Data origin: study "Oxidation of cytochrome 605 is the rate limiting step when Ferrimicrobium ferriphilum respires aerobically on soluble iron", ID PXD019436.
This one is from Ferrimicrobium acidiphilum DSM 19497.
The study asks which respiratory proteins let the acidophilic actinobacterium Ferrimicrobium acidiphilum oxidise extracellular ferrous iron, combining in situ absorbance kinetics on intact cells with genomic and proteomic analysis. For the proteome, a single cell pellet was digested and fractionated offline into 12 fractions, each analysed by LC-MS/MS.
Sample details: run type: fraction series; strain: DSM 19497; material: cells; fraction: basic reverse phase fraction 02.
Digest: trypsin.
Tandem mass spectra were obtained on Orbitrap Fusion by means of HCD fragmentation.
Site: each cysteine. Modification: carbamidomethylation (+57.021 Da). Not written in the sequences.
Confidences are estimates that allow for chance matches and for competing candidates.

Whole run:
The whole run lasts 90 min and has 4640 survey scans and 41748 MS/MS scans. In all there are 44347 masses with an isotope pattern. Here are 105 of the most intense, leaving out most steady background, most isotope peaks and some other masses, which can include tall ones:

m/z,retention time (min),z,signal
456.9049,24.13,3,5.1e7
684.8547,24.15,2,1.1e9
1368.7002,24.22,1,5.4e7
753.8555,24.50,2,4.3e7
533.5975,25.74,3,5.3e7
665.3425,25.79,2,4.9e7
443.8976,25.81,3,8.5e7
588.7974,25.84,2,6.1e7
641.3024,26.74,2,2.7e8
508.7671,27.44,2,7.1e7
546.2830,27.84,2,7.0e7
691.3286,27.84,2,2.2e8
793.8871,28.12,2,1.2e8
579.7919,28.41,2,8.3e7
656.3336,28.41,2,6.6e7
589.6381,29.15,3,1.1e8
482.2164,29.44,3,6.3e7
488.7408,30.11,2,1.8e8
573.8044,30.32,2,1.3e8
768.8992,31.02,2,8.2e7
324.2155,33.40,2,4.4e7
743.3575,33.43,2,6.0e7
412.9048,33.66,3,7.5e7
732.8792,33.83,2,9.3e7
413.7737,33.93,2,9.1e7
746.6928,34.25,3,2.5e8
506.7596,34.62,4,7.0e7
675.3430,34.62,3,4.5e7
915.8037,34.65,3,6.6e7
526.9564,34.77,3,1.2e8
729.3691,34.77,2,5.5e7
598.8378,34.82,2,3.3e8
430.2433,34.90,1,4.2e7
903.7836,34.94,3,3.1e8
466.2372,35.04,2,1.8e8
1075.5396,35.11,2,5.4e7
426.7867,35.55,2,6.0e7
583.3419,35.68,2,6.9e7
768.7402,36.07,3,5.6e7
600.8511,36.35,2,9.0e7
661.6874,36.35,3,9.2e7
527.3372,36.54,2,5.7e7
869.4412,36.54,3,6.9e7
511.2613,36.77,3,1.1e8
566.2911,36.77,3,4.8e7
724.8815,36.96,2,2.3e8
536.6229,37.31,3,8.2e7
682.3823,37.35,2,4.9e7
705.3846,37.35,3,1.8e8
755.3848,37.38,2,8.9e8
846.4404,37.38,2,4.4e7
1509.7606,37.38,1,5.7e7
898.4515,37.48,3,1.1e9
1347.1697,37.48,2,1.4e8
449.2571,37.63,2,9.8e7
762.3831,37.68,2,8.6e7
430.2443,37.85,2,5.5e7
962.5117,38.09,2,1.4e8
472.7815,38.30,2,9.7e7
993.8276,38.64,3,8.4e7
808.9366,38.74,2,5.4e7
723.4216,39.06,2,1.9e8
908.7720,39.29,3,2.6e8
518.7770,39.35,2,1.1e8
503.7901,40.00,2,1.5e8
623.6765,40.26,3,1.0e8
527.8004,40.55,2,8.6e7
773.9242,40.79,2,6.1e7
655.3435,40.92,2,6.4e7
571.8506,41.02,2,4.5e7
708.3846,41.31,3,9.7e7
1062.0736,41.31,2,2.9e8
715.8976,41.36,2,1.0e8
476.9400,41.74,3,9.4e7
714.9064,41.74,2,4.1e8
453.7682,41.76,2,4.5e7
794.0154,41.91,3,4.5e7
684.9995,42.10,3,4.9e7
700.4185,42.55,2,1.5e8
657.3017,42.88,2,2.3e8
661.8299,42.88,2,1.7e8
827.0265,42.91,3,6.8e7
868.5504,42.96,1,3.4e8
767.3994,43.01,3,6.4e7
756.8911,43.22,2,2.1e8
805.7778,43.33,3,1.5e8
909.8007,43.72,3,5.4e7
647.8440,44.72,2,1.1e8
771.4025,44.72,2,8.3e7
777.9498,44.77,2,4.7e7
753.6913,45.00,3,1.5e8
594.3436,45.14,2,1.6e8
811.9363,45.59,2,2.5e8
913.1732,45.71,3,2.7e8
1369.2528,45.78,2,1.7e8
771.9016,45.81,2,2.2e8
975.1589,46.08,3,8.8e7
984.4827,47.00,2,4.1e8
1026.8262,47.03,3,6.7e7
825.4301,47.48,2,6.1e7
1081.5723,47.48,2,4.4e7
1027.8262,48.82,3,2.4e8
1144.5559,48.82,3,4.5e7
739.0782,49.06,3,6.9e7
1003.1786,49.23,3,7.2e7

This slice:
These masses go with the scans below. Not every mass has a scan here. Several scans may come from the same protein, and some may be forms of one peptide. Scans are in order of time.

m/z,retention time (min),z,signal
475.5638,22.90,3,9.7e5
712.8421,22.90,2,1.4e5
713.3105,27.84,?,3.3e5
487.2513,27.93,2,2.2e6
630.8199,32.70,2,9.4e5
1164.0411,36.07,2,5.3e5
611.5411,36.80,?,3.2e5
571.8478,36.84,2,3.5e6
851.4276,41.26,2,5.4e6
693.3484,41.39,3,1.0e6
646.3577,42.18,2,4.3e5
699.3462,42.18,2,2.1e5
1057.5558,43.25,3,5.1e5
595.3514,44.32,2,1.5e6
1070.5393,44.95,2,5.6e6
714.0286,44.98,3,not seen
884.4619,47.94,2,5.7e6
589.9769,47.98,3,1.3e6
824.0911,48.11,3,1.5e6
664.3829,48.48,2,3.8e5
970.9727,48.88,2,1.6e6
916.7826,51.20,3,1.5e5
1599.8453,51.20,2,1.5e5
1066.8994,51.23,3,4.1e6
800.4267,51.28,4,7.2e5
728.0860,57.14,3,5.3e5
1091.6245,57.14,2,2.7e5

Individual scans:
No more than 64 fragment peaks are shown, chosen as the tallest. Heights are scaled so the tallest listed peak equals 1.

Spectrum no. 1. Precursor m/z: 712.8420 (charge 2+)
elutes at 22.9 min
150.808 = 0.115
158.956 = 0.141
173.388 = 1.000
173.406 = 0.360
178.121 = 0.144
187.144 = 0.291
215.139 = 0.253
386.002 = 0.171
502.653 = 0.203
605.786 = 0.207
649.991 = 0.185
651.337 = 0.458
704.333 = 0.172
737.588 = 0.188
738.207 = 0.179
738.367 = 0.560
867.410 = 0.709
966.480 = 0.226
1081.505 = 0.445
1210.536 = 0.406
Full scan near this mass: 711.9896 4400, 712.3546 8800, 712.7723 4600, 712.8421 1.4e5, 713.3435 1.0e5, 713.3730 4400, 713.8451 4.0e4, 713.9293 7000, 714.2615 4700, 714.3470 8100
Interpreted peaks: 651.34 [y6] | 738.37 [y7] | 867.41 [y8] | 966.48 [y9] | 1081.51 [y10] | 1210.54 [y11] | 215.14 [b2] | 187.14 [a2] | 704.33 [prec-NH3²⁺]
Assignment: TLEDVESPNAGHR, 99%
Source protein: Uncharacterized protein (FEAC_23950, A0A0D8FRE1)

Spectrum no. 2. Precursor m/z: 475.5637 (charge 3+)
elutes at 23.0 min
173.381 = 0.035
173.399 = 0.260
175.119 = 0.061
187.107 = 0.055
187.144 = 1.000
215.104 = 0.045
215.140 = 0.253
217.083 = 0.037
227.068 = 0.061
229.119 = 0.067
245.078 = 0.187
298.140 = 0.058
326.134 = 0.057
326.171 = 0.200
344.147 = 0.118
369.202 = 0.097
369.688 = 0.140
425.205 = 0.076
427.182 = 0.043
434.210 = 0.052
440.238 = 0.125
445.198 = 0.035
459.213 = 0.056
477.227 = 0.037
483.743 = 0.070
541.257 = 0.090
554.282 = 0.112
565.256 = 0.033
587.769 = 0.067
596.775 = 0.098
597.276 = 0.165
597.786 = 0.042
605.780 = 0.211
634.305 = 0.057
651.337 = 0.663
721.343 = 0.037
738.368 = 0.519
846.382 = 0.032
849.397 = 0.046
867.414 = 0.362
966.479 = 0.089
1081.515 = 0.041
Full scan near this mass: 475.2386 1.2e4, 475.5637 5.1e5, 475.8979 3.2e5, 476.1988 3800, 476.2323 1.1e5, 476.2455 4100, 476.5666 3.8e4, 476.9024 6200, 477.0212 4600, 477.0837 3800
The same neutral mass as scan 1, at another charge and at about the same time. The peaks in common include that scan's b2, y6, y7, y8, y9 and y10.
Interpreted peaks: 175.12 [y1] | 369.20 [y3] | 440.24 [y4] | 554.28 [y5] | 651.34 [y6] | 326.17 [y6²⁺] | 738.37 [y7] | 369.69 [y7²⁺] | 867.41 [y8] | 434.21 [y8²⁺] | 966.48 [y9] | 483.74 [y9²⁺] | 1081.52 [y10] | 541.26 [y10²⁺] | 605.78 [y11²⁺] | 215.14 [b2] | 459.21 [b4] | 634.31 [y6-NH3] | 721.34 [y7-NH3] | 849.40 [y8-H2O] | 425.21 [y8-H2O²⁺] | 596.78 [y11-H2O²⁺] | 187.14 [a2] | 215.10 [int(DV)] | 217.08 [int(ES)] | 227.07 [int(ED-H2O)] | 229.12 [int(VE)] | 245.08 [int(ED)] | 326.13 [int(EDV-H2O)] | 344.15 [int(EDV)]
Assignment: TLEDVESPNAGHR, 99%
Source protein: Uncharacterized protein (FEAC_23950, A0A0D8FRE1)

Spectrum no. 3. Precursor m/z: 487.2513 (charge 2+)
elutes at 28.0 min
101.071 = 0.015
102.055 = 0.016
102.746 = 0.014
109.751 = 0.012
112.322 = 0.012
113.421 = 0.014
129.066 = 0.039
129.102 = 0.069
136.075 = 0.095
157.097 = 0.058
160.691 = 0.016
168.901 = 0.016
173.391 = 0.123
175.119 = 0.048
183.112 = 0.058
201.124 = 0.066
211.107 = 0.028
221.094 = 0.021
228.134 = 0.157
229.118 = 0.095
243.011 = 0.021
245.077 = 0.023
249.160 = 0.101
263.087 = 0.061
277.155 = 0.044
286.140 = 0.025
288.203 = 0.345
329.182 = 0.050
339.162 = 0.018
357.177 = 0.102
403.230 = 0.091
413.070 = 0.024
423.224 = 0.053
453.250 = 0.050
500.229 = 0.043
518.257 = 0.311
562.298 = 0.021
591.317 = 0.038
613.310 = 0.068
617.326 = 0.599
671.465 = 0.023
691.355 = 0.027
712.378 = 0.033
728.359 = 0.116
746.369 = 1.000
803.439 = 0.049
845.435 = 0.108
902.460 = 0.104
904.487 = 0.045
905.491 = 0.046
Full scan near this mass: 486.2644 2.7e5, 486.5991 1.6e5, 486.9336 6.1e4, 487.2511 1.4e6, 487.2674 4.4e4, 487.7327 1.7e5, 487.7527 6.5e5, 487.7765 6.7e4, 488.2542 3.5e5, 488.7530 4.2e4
Interpreted peaks: 175.12 [y1] | 288.20 [y2] | 403.23 [y3] | 518.26 [y4] | 617.33 [y5] | 746.37 [y6] | 845.44 [y7] | 423.22 [y7²⁺] | 902.46 [y8] | 129.07 [b2] | 228.13 [b3] | 357.18 [b4] | 728.36 [y6-H2O] | 101.07 [a2] | 329.18 [a4] | 129.10 [int(GV-CO)] | 157.10 [int(GV)] | 201.12 [int(VE-CO)] | 211.11 [int(VE-H2O)] | 229.12 [int(VE)] | 286.14 [int(GVE)] | 102.06 [imm. E]
Assignment: AGVEVDDLR, 99%
Source protein: SEC-C motif protein (FEAC_18260, A0A0D8FU32)

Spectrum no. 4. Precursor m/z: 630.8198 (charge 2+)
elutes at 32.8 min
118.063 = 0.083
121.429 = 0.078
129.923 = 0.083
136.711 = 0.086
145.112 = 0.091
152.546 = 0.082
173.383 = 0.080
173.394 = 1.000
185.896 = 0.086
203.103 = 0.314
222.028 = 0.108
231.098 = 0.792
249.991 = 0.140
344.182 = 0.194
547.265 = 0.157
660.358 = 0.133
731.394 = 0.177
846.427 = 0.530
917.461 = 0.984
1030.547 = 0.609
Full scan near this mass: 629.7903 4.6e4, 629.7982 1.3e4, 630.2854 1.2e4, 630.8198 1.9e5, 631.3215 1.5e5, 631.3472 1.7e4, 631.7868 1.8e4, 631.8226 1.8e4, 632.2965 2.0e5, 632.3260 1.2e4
Interpreted peaks: 660.36 [y6] | 731.39 [y7] | 846.43 [y8] | 917.46 [y9] | 1030.55 [y10] | 231.10 [b2] | 344.18 [b3] | 203.10 [a2]
Assignment: TEIADAIAEQ(deam)AK, 90%
Source protein: L-lysine--8-amino-7-oxononanoate transaminase (bioK2, A0A0D8FS89)

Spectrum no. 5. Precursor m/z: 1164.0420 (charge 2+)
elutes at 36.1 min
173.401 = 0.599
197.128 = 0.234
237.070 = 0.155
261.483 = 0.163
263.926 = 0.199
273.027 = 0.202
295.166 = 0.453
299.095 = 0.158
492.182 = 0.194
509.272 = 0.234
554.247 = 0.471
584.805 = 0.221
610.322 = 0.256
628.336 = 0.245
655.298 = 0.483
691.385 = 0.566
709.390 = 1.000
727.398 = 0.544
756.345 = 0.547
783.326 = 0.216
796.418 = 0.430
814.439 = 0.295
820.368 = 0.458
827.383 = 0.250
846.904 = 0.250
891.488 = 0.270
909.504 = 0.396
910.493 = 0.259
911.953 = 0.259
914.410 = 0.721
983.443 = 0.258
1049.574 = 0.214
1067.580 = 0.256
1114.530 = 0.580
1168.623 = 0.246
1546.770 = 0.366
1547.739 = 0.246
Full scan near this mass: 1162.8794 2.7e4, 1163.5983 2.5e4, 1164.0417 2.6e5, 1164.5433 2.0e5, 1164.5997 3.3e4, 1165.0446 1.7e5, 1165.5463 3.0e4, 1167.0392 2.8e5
Interpreted peaks: nothing assigned
Assignment: unidentified

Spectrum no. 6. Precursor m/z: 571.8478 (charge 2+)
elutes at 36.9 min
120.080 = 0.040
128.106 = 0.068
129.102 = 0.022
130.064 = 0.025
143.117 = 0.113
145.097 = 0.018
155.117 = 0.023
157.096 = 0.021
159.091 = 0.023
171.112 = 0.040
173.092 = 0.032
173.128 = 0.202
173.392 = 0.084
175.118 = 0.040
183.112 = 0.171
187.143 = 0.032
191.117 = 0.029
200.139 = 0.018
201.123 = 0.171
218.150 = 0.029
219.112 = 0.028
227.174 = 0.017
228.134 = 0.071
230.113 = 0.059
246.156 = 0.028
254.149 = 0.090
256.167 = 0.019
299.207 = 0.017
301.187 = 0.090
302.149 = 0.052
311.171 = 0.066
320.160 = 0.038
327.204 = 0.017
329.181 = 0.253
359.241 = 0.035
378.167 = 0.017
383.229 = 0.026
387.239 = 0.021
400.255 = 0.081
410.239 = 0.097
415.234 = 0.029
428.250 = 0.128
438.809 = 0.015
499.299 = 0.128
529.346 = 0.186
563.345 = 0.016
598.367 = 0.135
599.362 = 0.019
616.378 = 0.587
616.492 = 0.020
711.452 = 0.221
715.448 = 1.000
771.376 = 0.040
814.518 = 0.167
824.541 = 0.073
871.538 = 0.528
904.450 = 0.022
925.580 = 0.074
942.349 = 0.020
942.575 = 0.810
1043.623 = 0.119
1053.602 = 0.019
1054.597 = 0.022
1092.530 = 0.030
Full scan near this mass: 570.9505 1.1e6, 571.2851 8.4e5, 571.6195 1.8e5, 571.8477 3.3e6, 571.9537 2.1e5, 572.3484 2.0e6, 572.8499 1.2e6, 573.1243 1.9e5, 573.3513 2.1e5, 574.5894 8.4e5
Interpreted peaks: 175.12 [y1] | 246.16 [y2] | 359.24 [y3] | 529.35 [y5] | 616.38 [y6] | 715.45 [y7] | 814.52 [y8] | 871.54 [y9] | 942.58 [y10] | 1043.62 [y11] | 201.12 [b2] | 329.18 [b4] | 428.25 [b5] | 598.37 [y6-H2O] | 183.11 [b2-H2O] | 254.15 [b3-H2O] | 311.17 [b4-H2O] | 410.24 [b5-H2O] | 173.13 [a2] | 301.19 [a4] | 400.26 [a5] | 129.10 [int(GV-CO)] | 143.12 [int(GL-CO)] | 145.10 [int(TA-CO)] | 157.10 [int(GV)] | 171.11 [int(GL)] | 173.09 [int(TA)] | 227.17 [int(LL)] | 228.13 [int(AGV)] | 230.11 [int(TAG)] | 256.17 [int(GVV)] | 327.20 [int(AGVV)]
Assignment: VTAGVVSGLLAR, 99%
Source protein: D-inositol-3-phosphate glycosyltransferase (mshA1, A0A0D8FY57)

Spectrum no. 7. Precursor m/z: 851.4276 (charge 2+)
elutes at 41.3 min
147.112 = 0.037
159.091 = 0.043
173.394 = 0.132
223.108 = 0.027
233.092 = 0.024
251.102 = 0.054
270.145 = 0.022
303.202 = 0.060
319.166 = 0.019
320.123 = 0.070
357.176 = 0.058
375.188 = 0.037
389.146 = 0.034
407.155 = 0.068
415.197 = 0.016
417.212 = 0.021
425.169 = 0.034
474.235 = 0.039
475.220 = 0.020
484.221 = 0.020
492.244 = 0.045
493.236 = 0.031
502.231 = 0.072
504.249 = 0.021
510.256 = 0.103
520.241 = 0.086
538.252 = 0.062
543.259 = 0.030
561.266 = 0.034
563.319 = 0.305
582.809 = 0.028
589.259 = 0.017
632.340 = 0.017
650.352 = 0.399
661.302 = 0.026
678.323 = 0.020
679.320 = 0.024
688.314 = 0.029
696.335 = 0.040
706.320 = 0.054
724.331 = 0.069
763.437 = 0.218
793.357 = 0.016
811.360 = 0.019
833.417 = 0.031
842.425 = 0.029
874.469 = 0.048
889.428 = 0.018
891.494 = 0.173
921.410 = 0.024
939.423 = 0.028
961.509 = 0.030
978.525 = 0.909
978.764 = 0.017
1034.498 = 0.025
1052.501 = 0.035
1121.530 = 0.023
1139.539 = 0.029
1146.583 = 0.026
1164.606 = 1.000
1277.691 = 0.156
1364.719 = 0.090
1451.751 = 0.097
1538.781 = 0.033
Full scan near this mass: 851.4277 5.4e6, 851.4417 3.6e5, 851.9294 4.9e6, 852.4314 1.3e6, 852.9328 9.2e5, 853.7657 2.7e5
Interpreted peaks: 147.11 [y1] | 303.20 [y3] | 563.32 [y5] | 650.35 [y6] | 763.44 [y7] | 891.49 [y8] | 978.53 [y9] | 1164.61 [y10] | 582.81 [y10²⁺] | 1277.69 [y11] | 1364.72 [y12] | 1451.75 [y13] | 1538.78 [y14] | 251.10 [b2] | 425.17 [b4] | 538.25 [b5] | 724.33 [b6] | 811.36 [b7] | 939.42 [b8] | 1052.50 [b9] | 1139.54 [b10] | 632.34 [y6-H2O] | 874.47 [y8-NH3] | 233.09 [b2-H2O] | 320.12 [b3-H2O] | 407.16 [b4-H2O] | 520.24 [b5-H2O] | 706.32 [b6-H2O] | 793.36 [b7-H2O] | 921.41 [b8-H2O] | 1034.50 [b9-H2O] | 1121.53 [b10-H2O] | 223.11 [a2] | 510.26 [a5] | 696.34 [a6] | 842.43 [prec-H2O²⁺] | 375.19 [int(SSSL)] | 417.21 [int(PYGV)] | 474.24 [int(SSLW)] | 159.09 [imm. W]
Assignment: YSSSLWSQISPYGVK, 99%
Source protein: Ycf48-like protein (hcf1364, A0A0D8FQT2)

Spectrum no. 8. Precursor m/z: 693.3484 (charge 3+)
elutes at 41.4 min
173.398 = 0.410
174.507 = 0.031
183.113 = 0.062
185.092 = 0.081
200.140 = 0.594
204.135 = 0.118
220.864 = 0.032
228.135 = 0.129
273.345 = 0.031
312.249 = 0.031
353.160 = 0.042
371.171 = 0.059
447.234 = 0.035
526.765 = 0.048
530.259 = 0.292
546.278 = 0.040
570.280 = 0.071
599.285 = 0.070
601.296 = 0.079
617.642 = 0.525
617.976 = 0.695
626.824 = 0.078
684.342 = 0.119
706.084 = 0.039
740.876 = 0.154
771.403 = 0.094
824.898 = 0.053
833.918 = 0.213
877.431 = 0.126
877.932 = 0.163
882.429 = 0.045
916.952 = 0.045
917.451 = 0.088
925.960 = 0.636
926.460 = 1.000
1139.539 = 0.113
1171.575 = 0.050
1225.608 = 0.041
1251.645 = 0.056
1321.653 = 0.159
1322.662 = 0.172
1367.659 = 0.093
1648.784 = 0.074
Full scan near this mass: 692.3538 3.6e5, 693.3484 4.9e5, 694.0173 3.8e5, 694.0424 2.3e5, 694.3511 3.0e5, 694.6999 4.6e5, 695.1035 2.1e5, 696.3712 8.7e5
Interpreted peaks: 204.14 [y2] | 530.26 [y6] | 601.30 [y7] | 771.40 [y9] | 526.77 [y12²⁺] | 1139.54 [y13] | 570.28 [y13²⁺] | 626.82 [y14²⁺] | 1367.66 [y15] | 684.34 [y15²⁺] | 740.88 [y16²⁺] | 833.92 [y17²⁺] | 877.43 [y18²⁺] | 925.96 [y19²⁺] | 617.64 [y19³⁺] | 228.14 [b2] | 824.90 [y17-H2O²⁺] | 916.95 [y19-H2O²⁺] | 917.45 [y19-NH3²⁺] | 200.14 [a2] | 185.09 [int(PS)] | 353.16 [int(PSW-H2O)] | 371.17 [int(PSW)] | 599.29 [int(PSWLN(deam))] | 617.98 [y19³⁺ iso1] | 877.93 [y18²⁺ iso1] | 926.46 [y19²⁺ iso1]
Assignment: NLPSWLN(deam)ISSGHGLAPGGN(deam)GK, 99%
Source protein: Ycf48-like protein (hcf1364, A0A0D8FQT2)

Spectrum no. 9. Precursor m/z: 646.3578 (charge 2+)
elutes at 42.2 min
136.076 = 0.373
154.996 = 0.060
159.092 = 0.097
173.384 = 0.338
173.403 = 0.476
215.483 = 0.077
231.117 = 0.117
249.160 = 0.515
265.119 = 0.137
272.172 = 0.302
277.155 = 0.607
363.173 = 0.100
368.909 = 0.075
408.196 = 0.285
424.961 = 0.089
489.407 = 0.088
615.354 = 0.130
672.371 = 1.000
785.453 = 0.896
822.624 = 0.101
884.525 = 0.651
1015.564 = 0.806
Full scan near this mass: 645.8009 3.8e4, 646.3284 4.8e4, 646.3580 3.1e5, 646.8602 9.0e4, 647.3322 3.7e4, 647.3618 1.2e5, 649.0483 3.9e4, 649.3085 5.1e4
Interpreted peaks: 272.17 [y2] | 615.35 [y5] | 672.37 [y6] | 785.45 [y7] | 884.53 [y8] | 1015.56 [y9] | 277.16 [b2] | 408.20 [b3] | 249.16 [a2] | 231.12 [int(MV)] | 136.08 [imm. Y]
Assignment: YLMVLGTIEPR, 99%
Source protein: D-inositol-3-phosphate glycosyltransferase (mshA1, A0A0D8FY57)

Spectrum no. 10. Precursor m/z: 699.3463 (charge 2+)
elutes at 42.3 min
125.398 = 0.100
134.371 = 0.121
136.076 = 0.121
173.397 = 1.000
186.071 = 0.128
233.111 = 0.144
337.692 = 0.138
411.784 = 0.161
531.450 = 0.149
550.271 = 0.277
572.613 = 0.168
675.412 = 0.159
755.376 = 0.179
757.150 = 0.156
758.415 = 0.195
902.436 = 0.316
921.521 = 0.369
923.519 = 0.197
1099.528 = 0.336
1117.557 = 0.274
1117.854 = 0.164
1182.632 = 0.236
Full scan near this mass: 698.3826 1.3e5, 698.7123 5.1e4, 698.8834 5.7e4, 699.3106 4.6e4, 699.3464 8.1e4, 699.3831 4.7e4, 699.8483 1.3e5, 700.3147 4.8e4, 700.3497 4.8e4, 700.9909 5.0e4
Interpreted peaks: 755.38 [b8] | 902.44 [b9] | 1117.56 [b12] | 1099.53 [b12-H2O] | 550.27 [b12-H2O²⁺] | 136.08 [imm. Y]
Assignment: GFHGISGVFAGSVY, 60%; alternatively none of these, 40%
Source protein: Putrescine importer PuuP (puuP2, A0A0D8FT12), if the peptide is right

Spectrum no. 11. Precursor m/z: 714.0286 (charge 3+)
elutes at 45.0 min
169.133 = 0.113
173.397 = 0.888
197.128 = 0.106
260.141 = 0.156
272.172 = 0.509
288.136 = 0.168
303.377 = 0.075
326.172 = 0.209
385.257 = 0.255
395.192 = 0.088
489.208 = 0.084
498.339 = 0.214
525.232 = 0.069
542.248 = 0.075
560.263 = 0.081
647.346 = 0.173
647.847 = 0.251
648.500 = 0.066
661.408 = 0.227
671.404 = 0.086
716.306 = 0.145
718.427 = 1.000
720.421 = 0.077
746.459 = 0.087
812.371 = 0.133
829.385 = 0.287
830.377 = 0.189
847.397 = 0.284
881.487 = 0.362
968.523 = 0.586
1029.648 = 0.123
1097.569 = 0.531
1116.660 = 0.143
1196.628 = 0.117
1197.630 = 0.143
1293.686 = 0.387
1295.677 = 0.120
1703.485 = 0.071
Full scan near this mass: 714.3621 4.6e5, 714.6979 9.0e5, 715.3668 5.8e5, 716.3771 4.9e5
Interpreted peaks: 272.17 [y2] | 385.26 [y3] | 498.34 [y4] | 661.41 [y5] | 718.43 [y6] | 881.49 [y7] | 968.52 [y8] | 1097.57 [y9] | 1196.63 [y10] | 1293.69 [y11] | 647.35 [y11²⁺] | 288.14 [b2] | 489.21 [b4] | 847.40 [b8] | 716.31 [b7-H2O] | 829.39 [b8-H2O] | 830.38 [b8-NH3] | 260.14 [a2] | 169.13 [int(PV-CO)] | 197.13 [int(PV)] | 326.17 [int(PVE)] | 647.85 [y11²⁺ iso1] | 1197.63 [y10 iso1]
Assignment: TWNSASSLPVESYGYLIPR, 99%
Source protein: Ycf48-like protein (hcf1364, A0A0D8FQT2)

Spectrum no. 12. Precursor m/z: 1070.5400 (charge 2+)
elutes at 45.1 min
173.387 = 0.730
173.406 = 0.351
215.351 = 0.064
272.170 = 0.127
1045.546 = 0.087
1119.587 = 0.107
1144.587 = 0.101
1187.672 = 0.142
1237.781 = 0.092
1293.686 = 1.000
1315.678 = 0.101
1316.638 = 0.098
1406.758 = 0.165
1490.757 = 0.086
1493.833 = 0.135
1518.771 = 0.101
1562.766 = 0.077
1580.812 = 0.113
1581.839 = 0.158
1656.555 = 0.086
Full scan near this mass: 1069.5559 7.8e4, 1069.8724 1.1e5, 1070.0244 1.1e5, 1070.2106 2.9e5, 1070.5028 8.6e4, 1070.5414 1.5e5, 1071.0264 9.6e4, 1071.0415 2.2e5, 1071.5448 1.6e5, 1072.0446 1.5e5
Interpreted peaks: 272.17 [y2] | 1293.69 [y11] | 1406.76 [y12] | 1580.81 [y14]
Assignment: TWNSASSLPVESYGYLIPR, 60%; alternatively none of these, 40%
Source protein: Ycf48-like protein (hcf1364, A0A0D8FQT2), if the peptide is right

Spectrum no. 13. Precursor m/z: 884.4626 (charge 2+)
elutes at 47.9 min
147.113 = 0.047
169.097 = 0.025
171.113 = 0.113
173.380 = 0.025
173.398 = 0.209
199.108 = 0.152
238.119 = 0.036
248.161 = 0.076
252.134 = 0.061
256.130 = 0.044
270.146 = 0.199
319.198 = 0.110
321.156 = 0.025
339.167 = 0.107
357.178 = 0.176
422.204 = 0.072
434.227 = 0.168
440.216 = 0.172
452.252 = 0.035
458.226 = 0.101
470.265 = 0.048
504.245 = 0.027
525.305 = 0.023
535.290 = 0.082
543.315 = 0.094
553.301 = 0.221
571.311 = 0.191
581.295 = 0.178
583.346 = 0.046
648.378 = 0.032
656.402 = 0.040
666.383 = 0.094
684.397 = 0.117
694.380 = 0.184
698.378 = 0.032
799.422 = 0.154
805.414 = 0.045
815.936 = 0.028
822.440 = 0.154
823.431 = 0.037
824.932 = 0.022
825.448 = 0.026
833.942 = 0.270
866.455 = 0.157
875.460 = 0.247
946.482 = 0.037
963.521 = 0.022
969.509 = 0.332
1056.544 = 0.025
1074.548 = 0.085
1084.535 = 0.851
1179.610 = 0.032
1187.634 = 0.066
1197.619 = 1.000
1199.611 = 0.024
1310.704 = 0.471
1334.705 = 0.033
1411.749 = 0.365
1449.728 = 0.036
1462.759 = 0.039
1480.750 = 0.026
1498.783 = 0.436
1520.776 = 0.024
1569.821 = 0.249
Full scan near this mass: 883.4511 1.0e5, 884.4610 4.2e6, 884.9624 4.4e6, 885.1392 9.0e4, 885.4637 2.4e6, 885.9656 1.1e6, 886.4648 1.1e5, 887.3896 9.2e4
Interpreted peaks: 147.11 [y1] | 248.16 [y2] | 319.20 [y3] | 434.23 [y4] | 581.30 [y5] | 694.38 [y6] | 822.44 [y7] | 969.51 [y8] | 1084.54 [y9] | 1197.62 [y10] | 1310.70 [y11] | 1411.75 [y12] | 1498.78 [y13] | 1569.82 [y14] | 833.94 [y15²⁺] | 199.11 [b2] | 270.15 [b3] | 357.18 [b4] | 458.23 [b5] | 571.31 [b6] | 684.40 [b7] | 799.42 [b8] | 1074.55 [b10] | 1187.63 [b11] | 1334.71 [b12] | 1449.73 [b13] | 1520.78 [b14] | 805.41 [y7-NH3] | 1179.61 [y10-H2O] | 824.93 [y15-H2O²⁺] | 252.13 [b3-H2O] | 339.17 [b4-H2O] | 440.22 [b5-H2O] | 553.30 [b6-H2O] | 666.38 [b7-H2O] | 1056.54 [b10-H2O] | 171.11 [a2] | 543.32 [a6] | 656.40 [a7] | 875.46 [prec-H2O²⁺] | 169.10 [int(PA)] | 238.12 [int(PAS-H2O)] | 256.13 [int(PAS)] | 470.27 [int(PASTL)] | 504.25 [int(LDFQ)] | 583.35 [int(PASTLL)]
Assignment: TPASTLLDFQLFDATK, 99%
Source protein: Ycf48-like protein (hcf1364, A0A0D8FQT2)

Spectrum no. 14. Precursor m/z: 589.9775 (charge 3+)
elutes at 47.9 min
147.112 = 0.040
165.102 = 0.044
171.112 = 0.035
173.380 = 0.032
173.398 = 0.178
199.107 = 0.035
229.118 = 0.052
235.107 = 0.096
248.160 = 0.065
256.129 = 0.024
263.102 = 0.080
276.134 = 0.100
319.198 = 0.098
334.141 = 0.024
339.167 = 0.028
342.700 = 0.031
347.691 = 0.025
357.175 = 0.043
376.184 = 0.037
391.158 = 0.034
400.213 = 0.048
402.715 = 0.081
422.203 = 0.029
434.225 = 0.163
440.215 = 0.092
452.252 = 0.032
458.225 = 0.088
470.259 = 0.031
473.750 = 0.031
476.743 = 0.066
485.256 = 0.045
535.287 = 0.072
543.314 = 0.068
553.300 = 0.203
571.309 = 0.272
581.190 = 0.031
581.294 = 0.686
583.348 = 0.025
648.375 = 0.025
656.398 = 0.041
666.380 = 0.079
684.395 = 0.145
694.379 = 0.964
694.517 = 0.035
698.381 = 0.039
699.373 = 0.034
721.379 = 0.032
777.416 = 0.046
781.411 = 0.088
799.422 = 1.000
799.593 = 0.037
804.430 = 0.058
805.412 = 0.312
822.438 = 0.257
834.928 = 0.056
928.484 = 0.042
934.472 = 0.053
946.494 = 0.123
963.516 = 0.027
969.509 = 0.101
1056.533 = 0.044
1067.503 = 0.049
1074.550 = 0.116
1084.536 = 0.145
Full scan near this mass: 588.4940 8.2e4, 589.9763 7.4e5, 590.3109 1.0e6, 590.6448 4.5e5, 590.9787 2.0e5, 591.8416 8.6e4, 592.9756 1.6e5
Same neutral mass as scan 13, at another charge and at about the same time. Recurring here: that scan's y2, y3, y4, y5, y6, y7, y8 and y9.
Interpreted peaks: 147.11 [y1] | 248.16 [y2] | 319.20 [y3] | 434.23 [y4] | 581.29 [y5] | 694.38 [y6] | 347.69 [y6²⁺] | 822.44 [y7] | 969.51 [y8] | 485.26 [y8²⁺] | 1084.54 [y9] | 199.11 [b2] | 357.18 [b4] | 458.23 [b5] | 571.31 [b6] | 684.40 [b7] | 799.42 [b8] | 946.49 [b9] | 1074.55 [b10] | 804.43 [y7-H2O] | 805.41 [y7-NH3] | 402.72 [y7-H2O²⁺] | 476.74 [y8-NH3²⁺] | 1067.50 [y9-NH3] | 339.17 [b4-H2O] | 440.22 [b5-H2O] | 553.30 [b6-H2O] | 666.38 [b7-H2O] | 781.41 [b8-H2O] | 928.48 [b9-H2O] | 1056.53 [b10-H2O] | 171.11 [a2] | 543.31 [a6] | 656.40 [a7] | 229.12 [int(LD)] | 235.11 [int(DF-CO)] | 256.13 [int(PAS)] | 263.10 [int(DF)] | 276.13 [int(FQ)] | 334.14 [int(FDA)] | 376.18 [int(LDF)] | 470.26 [int(PASTL)] | 583.35 [int(PASTLL)]
Assignment: TPASTLLDFQLFDATK, 98%
Source protein: Ycf48-like protein (hcf1364, A0A0D8FQT2)

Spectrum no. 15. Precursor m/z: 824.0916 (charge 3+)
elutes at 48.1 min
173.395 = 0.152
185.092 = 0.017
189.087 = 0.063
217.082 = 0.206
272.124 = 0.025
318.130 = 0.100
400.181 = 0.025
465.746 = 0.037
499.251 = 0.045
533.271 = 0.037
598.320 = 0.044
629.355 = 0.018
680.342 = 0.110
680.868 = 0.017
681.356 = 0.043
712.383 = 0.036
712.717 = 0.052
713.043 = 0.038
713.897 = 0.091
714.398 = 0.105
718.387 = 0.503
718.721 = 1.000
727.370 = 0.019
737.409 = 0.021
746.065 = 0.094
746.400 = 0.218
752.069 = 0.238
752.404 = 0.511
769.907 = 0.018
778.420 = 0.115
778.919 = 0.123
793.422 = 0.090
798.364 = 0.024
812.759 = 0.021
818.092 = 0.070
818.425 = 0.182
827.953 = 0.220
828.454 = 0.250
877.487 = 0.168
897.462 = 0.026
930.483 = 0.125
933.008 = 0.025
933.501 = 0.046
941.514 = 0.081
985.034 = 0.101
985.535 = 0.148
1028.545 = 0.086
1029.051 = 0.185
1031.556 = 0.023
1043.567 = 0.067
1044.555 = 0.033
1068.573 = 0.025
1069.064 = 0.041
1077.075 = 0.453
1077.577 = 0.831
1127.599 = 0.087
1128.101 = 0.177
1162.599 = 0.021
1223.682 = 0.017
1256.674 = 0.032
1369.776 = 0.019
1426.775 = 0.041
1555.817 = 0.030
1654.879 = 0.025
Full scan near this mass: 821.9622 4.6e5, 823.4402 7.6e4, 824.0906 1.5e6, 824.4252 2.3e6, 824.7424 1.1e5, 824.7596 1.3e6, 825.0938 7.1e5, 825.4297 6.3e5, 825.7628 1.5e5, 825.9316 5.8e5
Interpreted peaks: 533.27 [y5] | 680.34 [y6] | 793.42 [y7] | 930.48 [y8] | 465.75 [y8²⁺] | 1043.57 [y9] | 1256.67 [y11] | 1369.78 [y12] | 1426.78 [y13] | 713.90 [y13²⁺] | 1555.82 [y14] | 778.42 [y14²⁺] | 1654.88 [y15] | 827.95 [y15²⁺] | 877.49 [y16²⁺] | 941.51 [y17²⁺] | 985.03 [y18²⁺] | 1028.55 [y19²⁺] | 1077.08 [y20²⁺] | 718.39 [y20³⁺] | 1127.60 [y21²⁺] | 752.07 [y21³⁺] | 217.08 [b2] | 318.13 [b3] | 769.91 [y14-NH3²⁺] | 933.01 [y17-NH3²⁺] | 1068.57 [y20-NH3²⁺] | 798.36 [b8-H2O] | 189.09 [a2] | 818.09 [prec-H2O³⁺] | 818.43 [prec-NH3³⁺] | 272.12 [int(PSS)] | 400.18 [int(PSSQ)] | 499.25 [int(PSSQV)] | 598.32 [int(PSSQVV)] | 714.40 [y13²⁺ iso1] | 718.72 [y20³⁺ iso1] | 752.40 [y21³⁺ iso1] | 778.92 [y14²⁺ iso1] | 828.45 [y15²⁺ iso1] | 933.50 [y17-NH3²⁺ iso1] | 985.54 [y18²⁺ iso1] | 1029.05 [y19²⁺ iso1] | 1077.58 [y20²⁺ iso1] | 1128.10 [y21²⁺ iso1]
Assignment: SETPSSQVVEGLNVLHLFGEATR, 99%
Source protein: Coproheme decarboxylase (FEAC_07300, A0A0D8FWF2)

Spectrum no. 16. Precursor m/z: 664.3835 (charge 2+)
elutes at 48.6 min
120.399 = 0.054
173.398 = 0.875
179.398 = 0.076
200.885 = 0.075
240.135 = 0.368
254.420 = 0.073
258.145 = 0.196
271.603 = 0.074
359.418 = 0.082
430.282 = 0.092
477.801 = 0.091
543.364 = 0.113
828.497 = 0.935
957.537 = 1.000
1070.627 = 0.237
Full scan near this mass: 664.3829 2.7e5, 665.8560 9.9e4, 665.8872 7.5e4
Interpreted peaks: 430.28 [y4] | 543.36 [y5] | 828.50 [y8] | 957.54 [y9] | 1070.63 [y10] | 258.15 [b3] | 240.14 [b3-H2O]
Assignment: GSLLEGDLLAALR, 90%
Source protein: L-lysine--8-amino-7-oxononanoate transaminase (bioK2, A0A0D8FS89)

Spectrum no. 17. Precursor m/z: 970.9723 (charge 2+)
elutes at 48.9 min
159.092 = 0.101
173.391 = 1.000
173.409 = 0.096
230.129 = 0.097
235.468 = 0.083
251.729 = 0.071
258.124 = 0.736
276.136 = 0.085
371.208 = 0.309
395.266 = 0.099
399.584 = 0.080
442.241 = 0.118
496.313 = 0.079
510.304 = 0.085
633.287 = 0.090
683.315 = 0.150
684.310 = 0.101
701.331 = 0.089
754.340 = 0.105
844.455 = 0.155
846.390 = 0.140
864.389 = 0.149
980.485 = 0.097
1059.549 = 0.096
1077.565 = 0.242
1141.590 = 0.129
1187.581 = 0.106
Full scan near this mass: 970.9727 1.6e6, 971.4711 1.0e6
Interpreted peaks: 754.34 [y8] | 980.49 [y10] | 1077.57 [y11] | 258.12 [b2] | 371.21 [b3] | 442.24 [b4] | 701.33 [b7] | 864.39 [b8] | 1059.55 [y11-H2O] | 683.32 [b7-H2O] | 846.39 [b8-H2O] | 230.13 [a2] | 276.14 [int(FGA)] | 395.27 [int(PLLA)] | 496.31 [int(PLLAT)] | 159.09 [imm. W]
Assignment: AWIADGSYPLLATSNFGAS, 90%
Source protein: Ycf48-like protein (hcf1364, A0A0D8FQT2)

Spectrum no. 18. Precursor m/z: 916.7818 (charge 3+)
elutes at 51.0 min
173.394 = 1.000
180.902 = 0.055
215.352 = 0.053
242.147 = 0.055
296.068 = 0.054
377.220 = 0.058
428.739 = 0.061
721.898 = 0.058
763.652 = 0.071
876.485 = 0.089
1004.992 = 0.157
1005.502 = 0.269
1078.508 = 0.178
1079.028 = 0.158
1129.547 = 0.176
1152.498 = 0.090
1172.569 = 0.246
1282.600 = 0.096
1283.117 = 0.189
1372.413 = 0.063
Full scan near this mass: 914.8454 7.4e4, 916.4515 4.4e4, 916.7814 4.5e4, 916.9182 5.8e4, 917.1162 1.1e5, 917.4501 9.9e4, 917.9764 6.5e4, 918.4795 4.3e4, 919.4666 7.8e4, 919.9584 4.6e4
Interpreted peaks: 1004.99 [y18²⁺] | 1078.51 [y19²⁺] | 1172.57 [y21²⁺] | 1282.60 [y23²⁺] | 242.15 [b3] | 1005.50 [y18²⁺ iso1]
Assignment: LAGYSTFGNFSN(deam)RPAEELAAFLSER, 30%; alternatively LAGYSTFGN(deam)FSNRPAEELAAFLSER, 20%; alternatively none of these, 50%
The fragments leave the site open.
Source protein: L-lysine--8-amino-7-oxononanoate transaminase (bioK2, A0A0D8FS89), if the peptide is right

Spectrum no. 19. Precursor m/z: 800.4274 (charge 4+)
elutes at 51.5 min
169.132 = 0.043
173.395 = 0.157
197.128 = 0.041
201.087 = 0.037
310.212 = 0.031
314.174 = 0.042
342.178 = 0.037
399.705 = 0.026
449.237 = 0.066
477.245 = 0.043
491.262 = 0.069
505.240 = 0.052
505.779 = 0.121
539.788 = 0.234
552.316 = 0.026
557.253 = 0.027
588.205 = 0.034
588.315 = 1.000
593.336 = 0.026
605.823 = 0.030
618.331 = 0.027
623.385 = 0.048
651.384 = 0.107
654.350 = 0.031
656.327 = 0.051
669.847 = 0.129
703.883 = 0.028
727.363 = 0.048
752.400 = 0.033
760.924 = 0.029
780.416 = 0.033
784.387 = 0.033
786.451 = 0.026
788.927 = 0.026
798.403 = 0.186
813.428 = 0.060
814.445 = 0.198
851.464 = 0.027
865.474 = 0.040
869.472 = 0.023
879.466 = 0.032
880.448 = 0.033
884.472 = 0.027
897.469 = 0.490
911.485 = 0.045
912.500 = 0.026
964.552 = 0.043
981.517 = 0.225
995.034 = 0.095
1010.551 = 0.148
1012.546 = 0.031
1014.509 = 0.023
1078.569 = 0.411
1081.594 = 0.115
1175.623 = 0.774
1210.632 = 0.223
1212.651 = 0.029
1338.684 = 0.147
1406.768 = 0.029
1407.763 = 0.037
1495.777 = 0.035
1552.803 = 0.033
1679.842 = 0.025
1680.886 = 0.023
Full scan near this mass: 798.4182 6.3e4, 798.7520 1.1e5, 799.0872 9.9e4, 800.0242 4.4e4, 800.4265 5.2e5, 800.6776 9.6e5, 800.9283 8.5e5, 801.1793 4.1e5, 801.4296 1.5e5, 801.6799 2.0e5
Interpreted peaks: 593.34 [y5] | 813.43 [y7] | 884.47 [y8] | 981.52 [y9] | 491.26 [y9²⁺] | 1078.57 [y10] | 539.79 [y10²⁺] | 1175.62 [y11] | 588.32 [y11²⁺] | 1338.68 [y12] | 669.85 [y12²⁺] | 1679.84 [y17] | 995.03 [y20²⁺] | 557.25 [b5] | 656.33 [b6] | 727.36 [b7] | 798.40 [b8] | 897.47 [b9] | 1010.55 [b10] | 1081.59 [b11] | 1210.63 [b12] | 879.47 [b9-H2O] | 880.45 [b9-NH3] | 869.47 [a9] | 169.13 [int(PV-CO)] | 197.13 [int(PV)] | 201.09 [int(AE)] | 310.21 [int(PVI)] | 314.17 [int(IAE)]
Assignment: LGEEQVAAVIAEPVIGAGGVYPPPAGYFASLR, 99%
Source protein: L-lysine--8-amino-7-oxononanoate transaminase (bioK2, A0A0D8FS89)

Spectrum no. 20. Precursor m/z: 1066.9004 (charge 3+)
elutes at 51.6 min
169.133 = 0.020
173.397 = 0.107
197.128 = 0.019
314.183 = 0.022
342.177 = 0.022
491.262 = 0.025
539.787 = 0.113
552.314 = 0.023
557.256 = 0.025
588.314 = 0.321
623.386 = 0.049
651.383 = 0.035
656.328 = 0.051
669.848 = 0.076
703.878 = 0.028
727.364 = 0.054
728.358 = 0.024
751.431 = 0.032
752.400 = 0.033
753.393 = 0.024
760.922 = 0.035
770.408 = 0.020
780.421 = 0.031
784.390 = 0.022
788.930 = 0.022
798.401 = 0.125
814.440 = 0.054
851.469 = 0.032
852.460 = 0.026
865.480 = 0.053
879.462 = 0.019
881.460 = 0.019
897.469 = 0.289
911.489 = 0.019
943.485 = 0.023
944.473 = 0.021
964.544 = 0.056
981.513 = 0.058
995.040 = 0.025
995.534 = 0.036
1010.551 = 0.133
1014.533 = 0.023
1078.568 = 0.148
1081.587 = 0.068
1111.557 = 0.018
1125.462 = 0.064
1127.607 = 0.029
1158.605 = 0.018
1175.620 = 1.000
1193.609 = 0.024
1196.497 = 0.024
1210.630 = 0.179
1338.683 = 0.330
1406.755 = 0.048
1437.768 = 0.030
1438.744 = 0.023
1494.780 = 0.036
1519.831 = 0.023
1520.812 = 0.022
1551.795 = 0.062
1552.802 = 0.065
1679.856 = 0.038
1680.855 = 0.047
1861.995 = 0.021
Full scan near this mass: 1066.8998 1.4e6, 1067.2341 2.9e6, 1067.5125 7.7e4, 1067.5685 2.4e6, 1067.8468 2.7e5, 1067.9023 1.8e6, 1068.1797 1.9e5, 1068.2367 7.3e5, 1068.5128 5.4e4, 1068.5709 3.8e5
Same neutral mass as scan 19, in a different charge state and at about the same time. Shared peaks include that scan's y10, y10²⁺, y11, y11²⁺, y12, y12²⁺, y17 and y20²⁺.
Interpreted peaks: 981.51 [y9] | 491.26 [y9²⁺] | 1078.57 [y10] | 539.79 [y10²⁺] | 1175.62 [y11] | 588.31 [y11²⁺] | 1338.68 [y12] | 669.85 [y12²⁺] | 1494.78 [y14] | 1551.80 [y15] | 1679.86 [y17] | 995.04 [y20²⁺] | 557.26 [b5] | 656.33 [b6] | 727.36 [b7] | 798.40 [b8] | 897.47 [b9] | 1010.55 [b10] | 1081.59 [b11] | 1210.63 [b12] | 1406.76 [b14] | 1519.83 [b15] | 1158.61 [y11-NH3] | 879.46 [b9-H2O] | 1193.61 [b12-NH3] | 770.41 [a8] | 169.13 [int(PV-CO)] | 197.13 [int(PV)] | 995.53 [y20²⁺ iso1] | 1552.80 [y15 iso1] | 1680.86 [y17 iso1]
Assignment: LGEEQVAAVIAEPVIGAGGVYPPPAGYFASLR, 99%
Source protein: L-lysine--8-amino-7-oxononanoate transaminase (bioK2, A0A0D8FS89)

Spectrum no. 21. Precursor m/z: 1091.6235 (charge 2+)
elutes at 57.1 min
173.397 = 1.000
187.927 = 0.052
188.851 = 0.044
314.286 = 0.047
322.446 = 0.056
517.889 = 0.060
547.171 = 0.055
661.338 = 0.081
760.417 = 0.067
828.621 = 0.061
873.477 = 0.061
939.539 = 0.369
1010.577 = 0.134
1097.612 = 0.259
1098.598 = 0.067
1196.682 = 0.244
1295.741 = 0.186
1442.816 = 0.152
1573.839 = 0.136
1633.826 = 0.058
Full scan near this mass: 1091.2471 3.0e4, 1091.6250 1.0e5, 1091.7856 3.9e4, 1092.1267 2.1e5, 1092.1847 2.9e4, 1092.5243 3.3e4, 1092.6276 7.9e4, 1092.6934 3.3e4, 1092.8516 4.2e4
Interpreted peaks: 939.54 [y9] | 1010.58 [y10] | 1097.61 [y11] | 1196.68 [y12] | 1295.74 [y13] | 1442.82 [y14] | 1573.84 [y15] | 873.48 [y17²⁺] | 661.34 [int(PLTAMF)]
Assignment: LLPLTAMFVVSAPLGAALNQR, 90%
Source protein: Multidrug resistance protein Stp (stp1, A0A0D8FU50)

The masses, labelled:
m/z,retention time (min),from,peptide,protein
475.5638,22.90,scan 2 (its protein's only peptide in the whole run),TLEDVESPNAGHR,Uncharacterized protein (A0A0D8FRE1) (rests on one peptide)
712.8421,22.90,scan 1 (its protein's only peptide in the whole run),TLEDVESPNAGHR,Uncharacterized protein (A0A0D8FRE1) (rests on one peptide)
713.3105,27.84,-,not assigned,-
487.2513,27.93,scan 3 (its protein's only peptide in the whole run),AGVEVDDLR,SEC-C motif protein (A0A0D8FU32) (rests on one peptide)
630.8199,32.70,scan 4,TEIADAIAEQ(deam)AK,bioK2
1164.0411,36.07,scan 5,not assigned,-
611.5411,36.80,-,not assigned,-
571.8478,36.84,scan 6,VTAGVVSGLLAR,mshA1
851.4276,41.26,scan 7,YSSSLWSQISPYGVK,Ycf48-like protein (A0A0D8FQT2)
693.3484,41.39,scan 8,NLPSWLN(deam)ISSGHGLAPGGN(deam)GK,Ycf48-like protein (A0A0D8FQT2)
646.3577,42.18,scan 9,YLMVLGTIEPR,mshA1
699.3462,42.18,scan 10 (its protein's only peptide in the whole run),GFHGISGVFAGSVY (uncertain),"puuP2, if the peptide is right (rests on one peptide)"
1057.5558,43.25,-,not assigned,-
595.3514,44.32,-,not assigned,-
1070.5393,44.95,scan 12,TWNSASSLPVESYGYLIPR (uncertain),"Ycf48-like protein (A0A0D8FQT2), if the peptide is right"
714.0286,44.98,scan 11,TWNSASSLPVESYGYLIPR,Ycf48-like protein (A0A0D8FQT2)
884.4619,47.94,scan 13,TPASTLLDFQLFDATK,Ycf48-like protein (A0A0D8FQT2)
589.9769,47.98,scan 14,TPASTLLDFQLFDATK,Ycf48-like protein (A0A0D8FQT2)
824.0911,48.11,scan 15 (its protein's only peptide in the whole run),SETPSSQVVEGLNVLHLFGEATR,Coproheme decarboxylase (A0A0D8FWF2) (rests on one peptide)
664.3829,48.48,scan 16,GSLLEGDLLAALR,bioK2
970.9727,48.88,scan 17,AWIADGSYPLLATSNFGAS,Ycf48-like protein (A0A0D8FQT2)
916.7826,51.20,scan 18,LAGYSTFGNFSN(deam)RPAEELAAFLSER (only a guess),"bioK2, if the peptide is right"
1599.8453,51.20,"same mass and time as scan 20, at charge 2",LGEEQVAAVIAEPVIGAGGVYPPPAGYFASLR,bioK2
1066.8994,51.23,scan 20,LGEEQVAAVIAEPVIGAGGVYPPPAGYFASLR,bioK2
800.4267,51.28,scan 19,LGEEQVAAVIAEPVIGAGGVYPPPAGYFASLR,bioK2
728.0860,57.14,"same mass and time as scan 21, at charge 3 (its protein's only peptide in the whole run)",LLPLTAMFVVSAPLGAALNQR,stp1 (rests on one peptide)
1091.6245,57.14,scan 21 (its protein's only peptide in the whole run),LLPLTAMFVVSAPLGAALNQR,stp1 (rests on one peptide)

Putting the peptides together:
- Scans 4, 16, 19 and 20: 3 peptides of L-lysine--8-amino-7-oxononanoate transaminase (bioK2, A0A0D8FS89). These scans cover residues 54-65, 183-214 and 318-330 of its 419 residues. Scan 18 may belong here too.
- Scans 6 and 9: 2 peptides of D-inositol-3-phosphate glycosyltransferase (mshA1, A0A0D8FY57). These scans cover residues 193-203 and 250-261 of its 358 residues.
- Scans 7, 8, 11, 13, 14 and 17: 5 peptides of Ycf48-like protein (hcf1364, A0A0D8FQT2). These scans cover residues 200-218, 401-416, 535-549 and 578-617 of its 625 residues. Scan 12 may belong here too.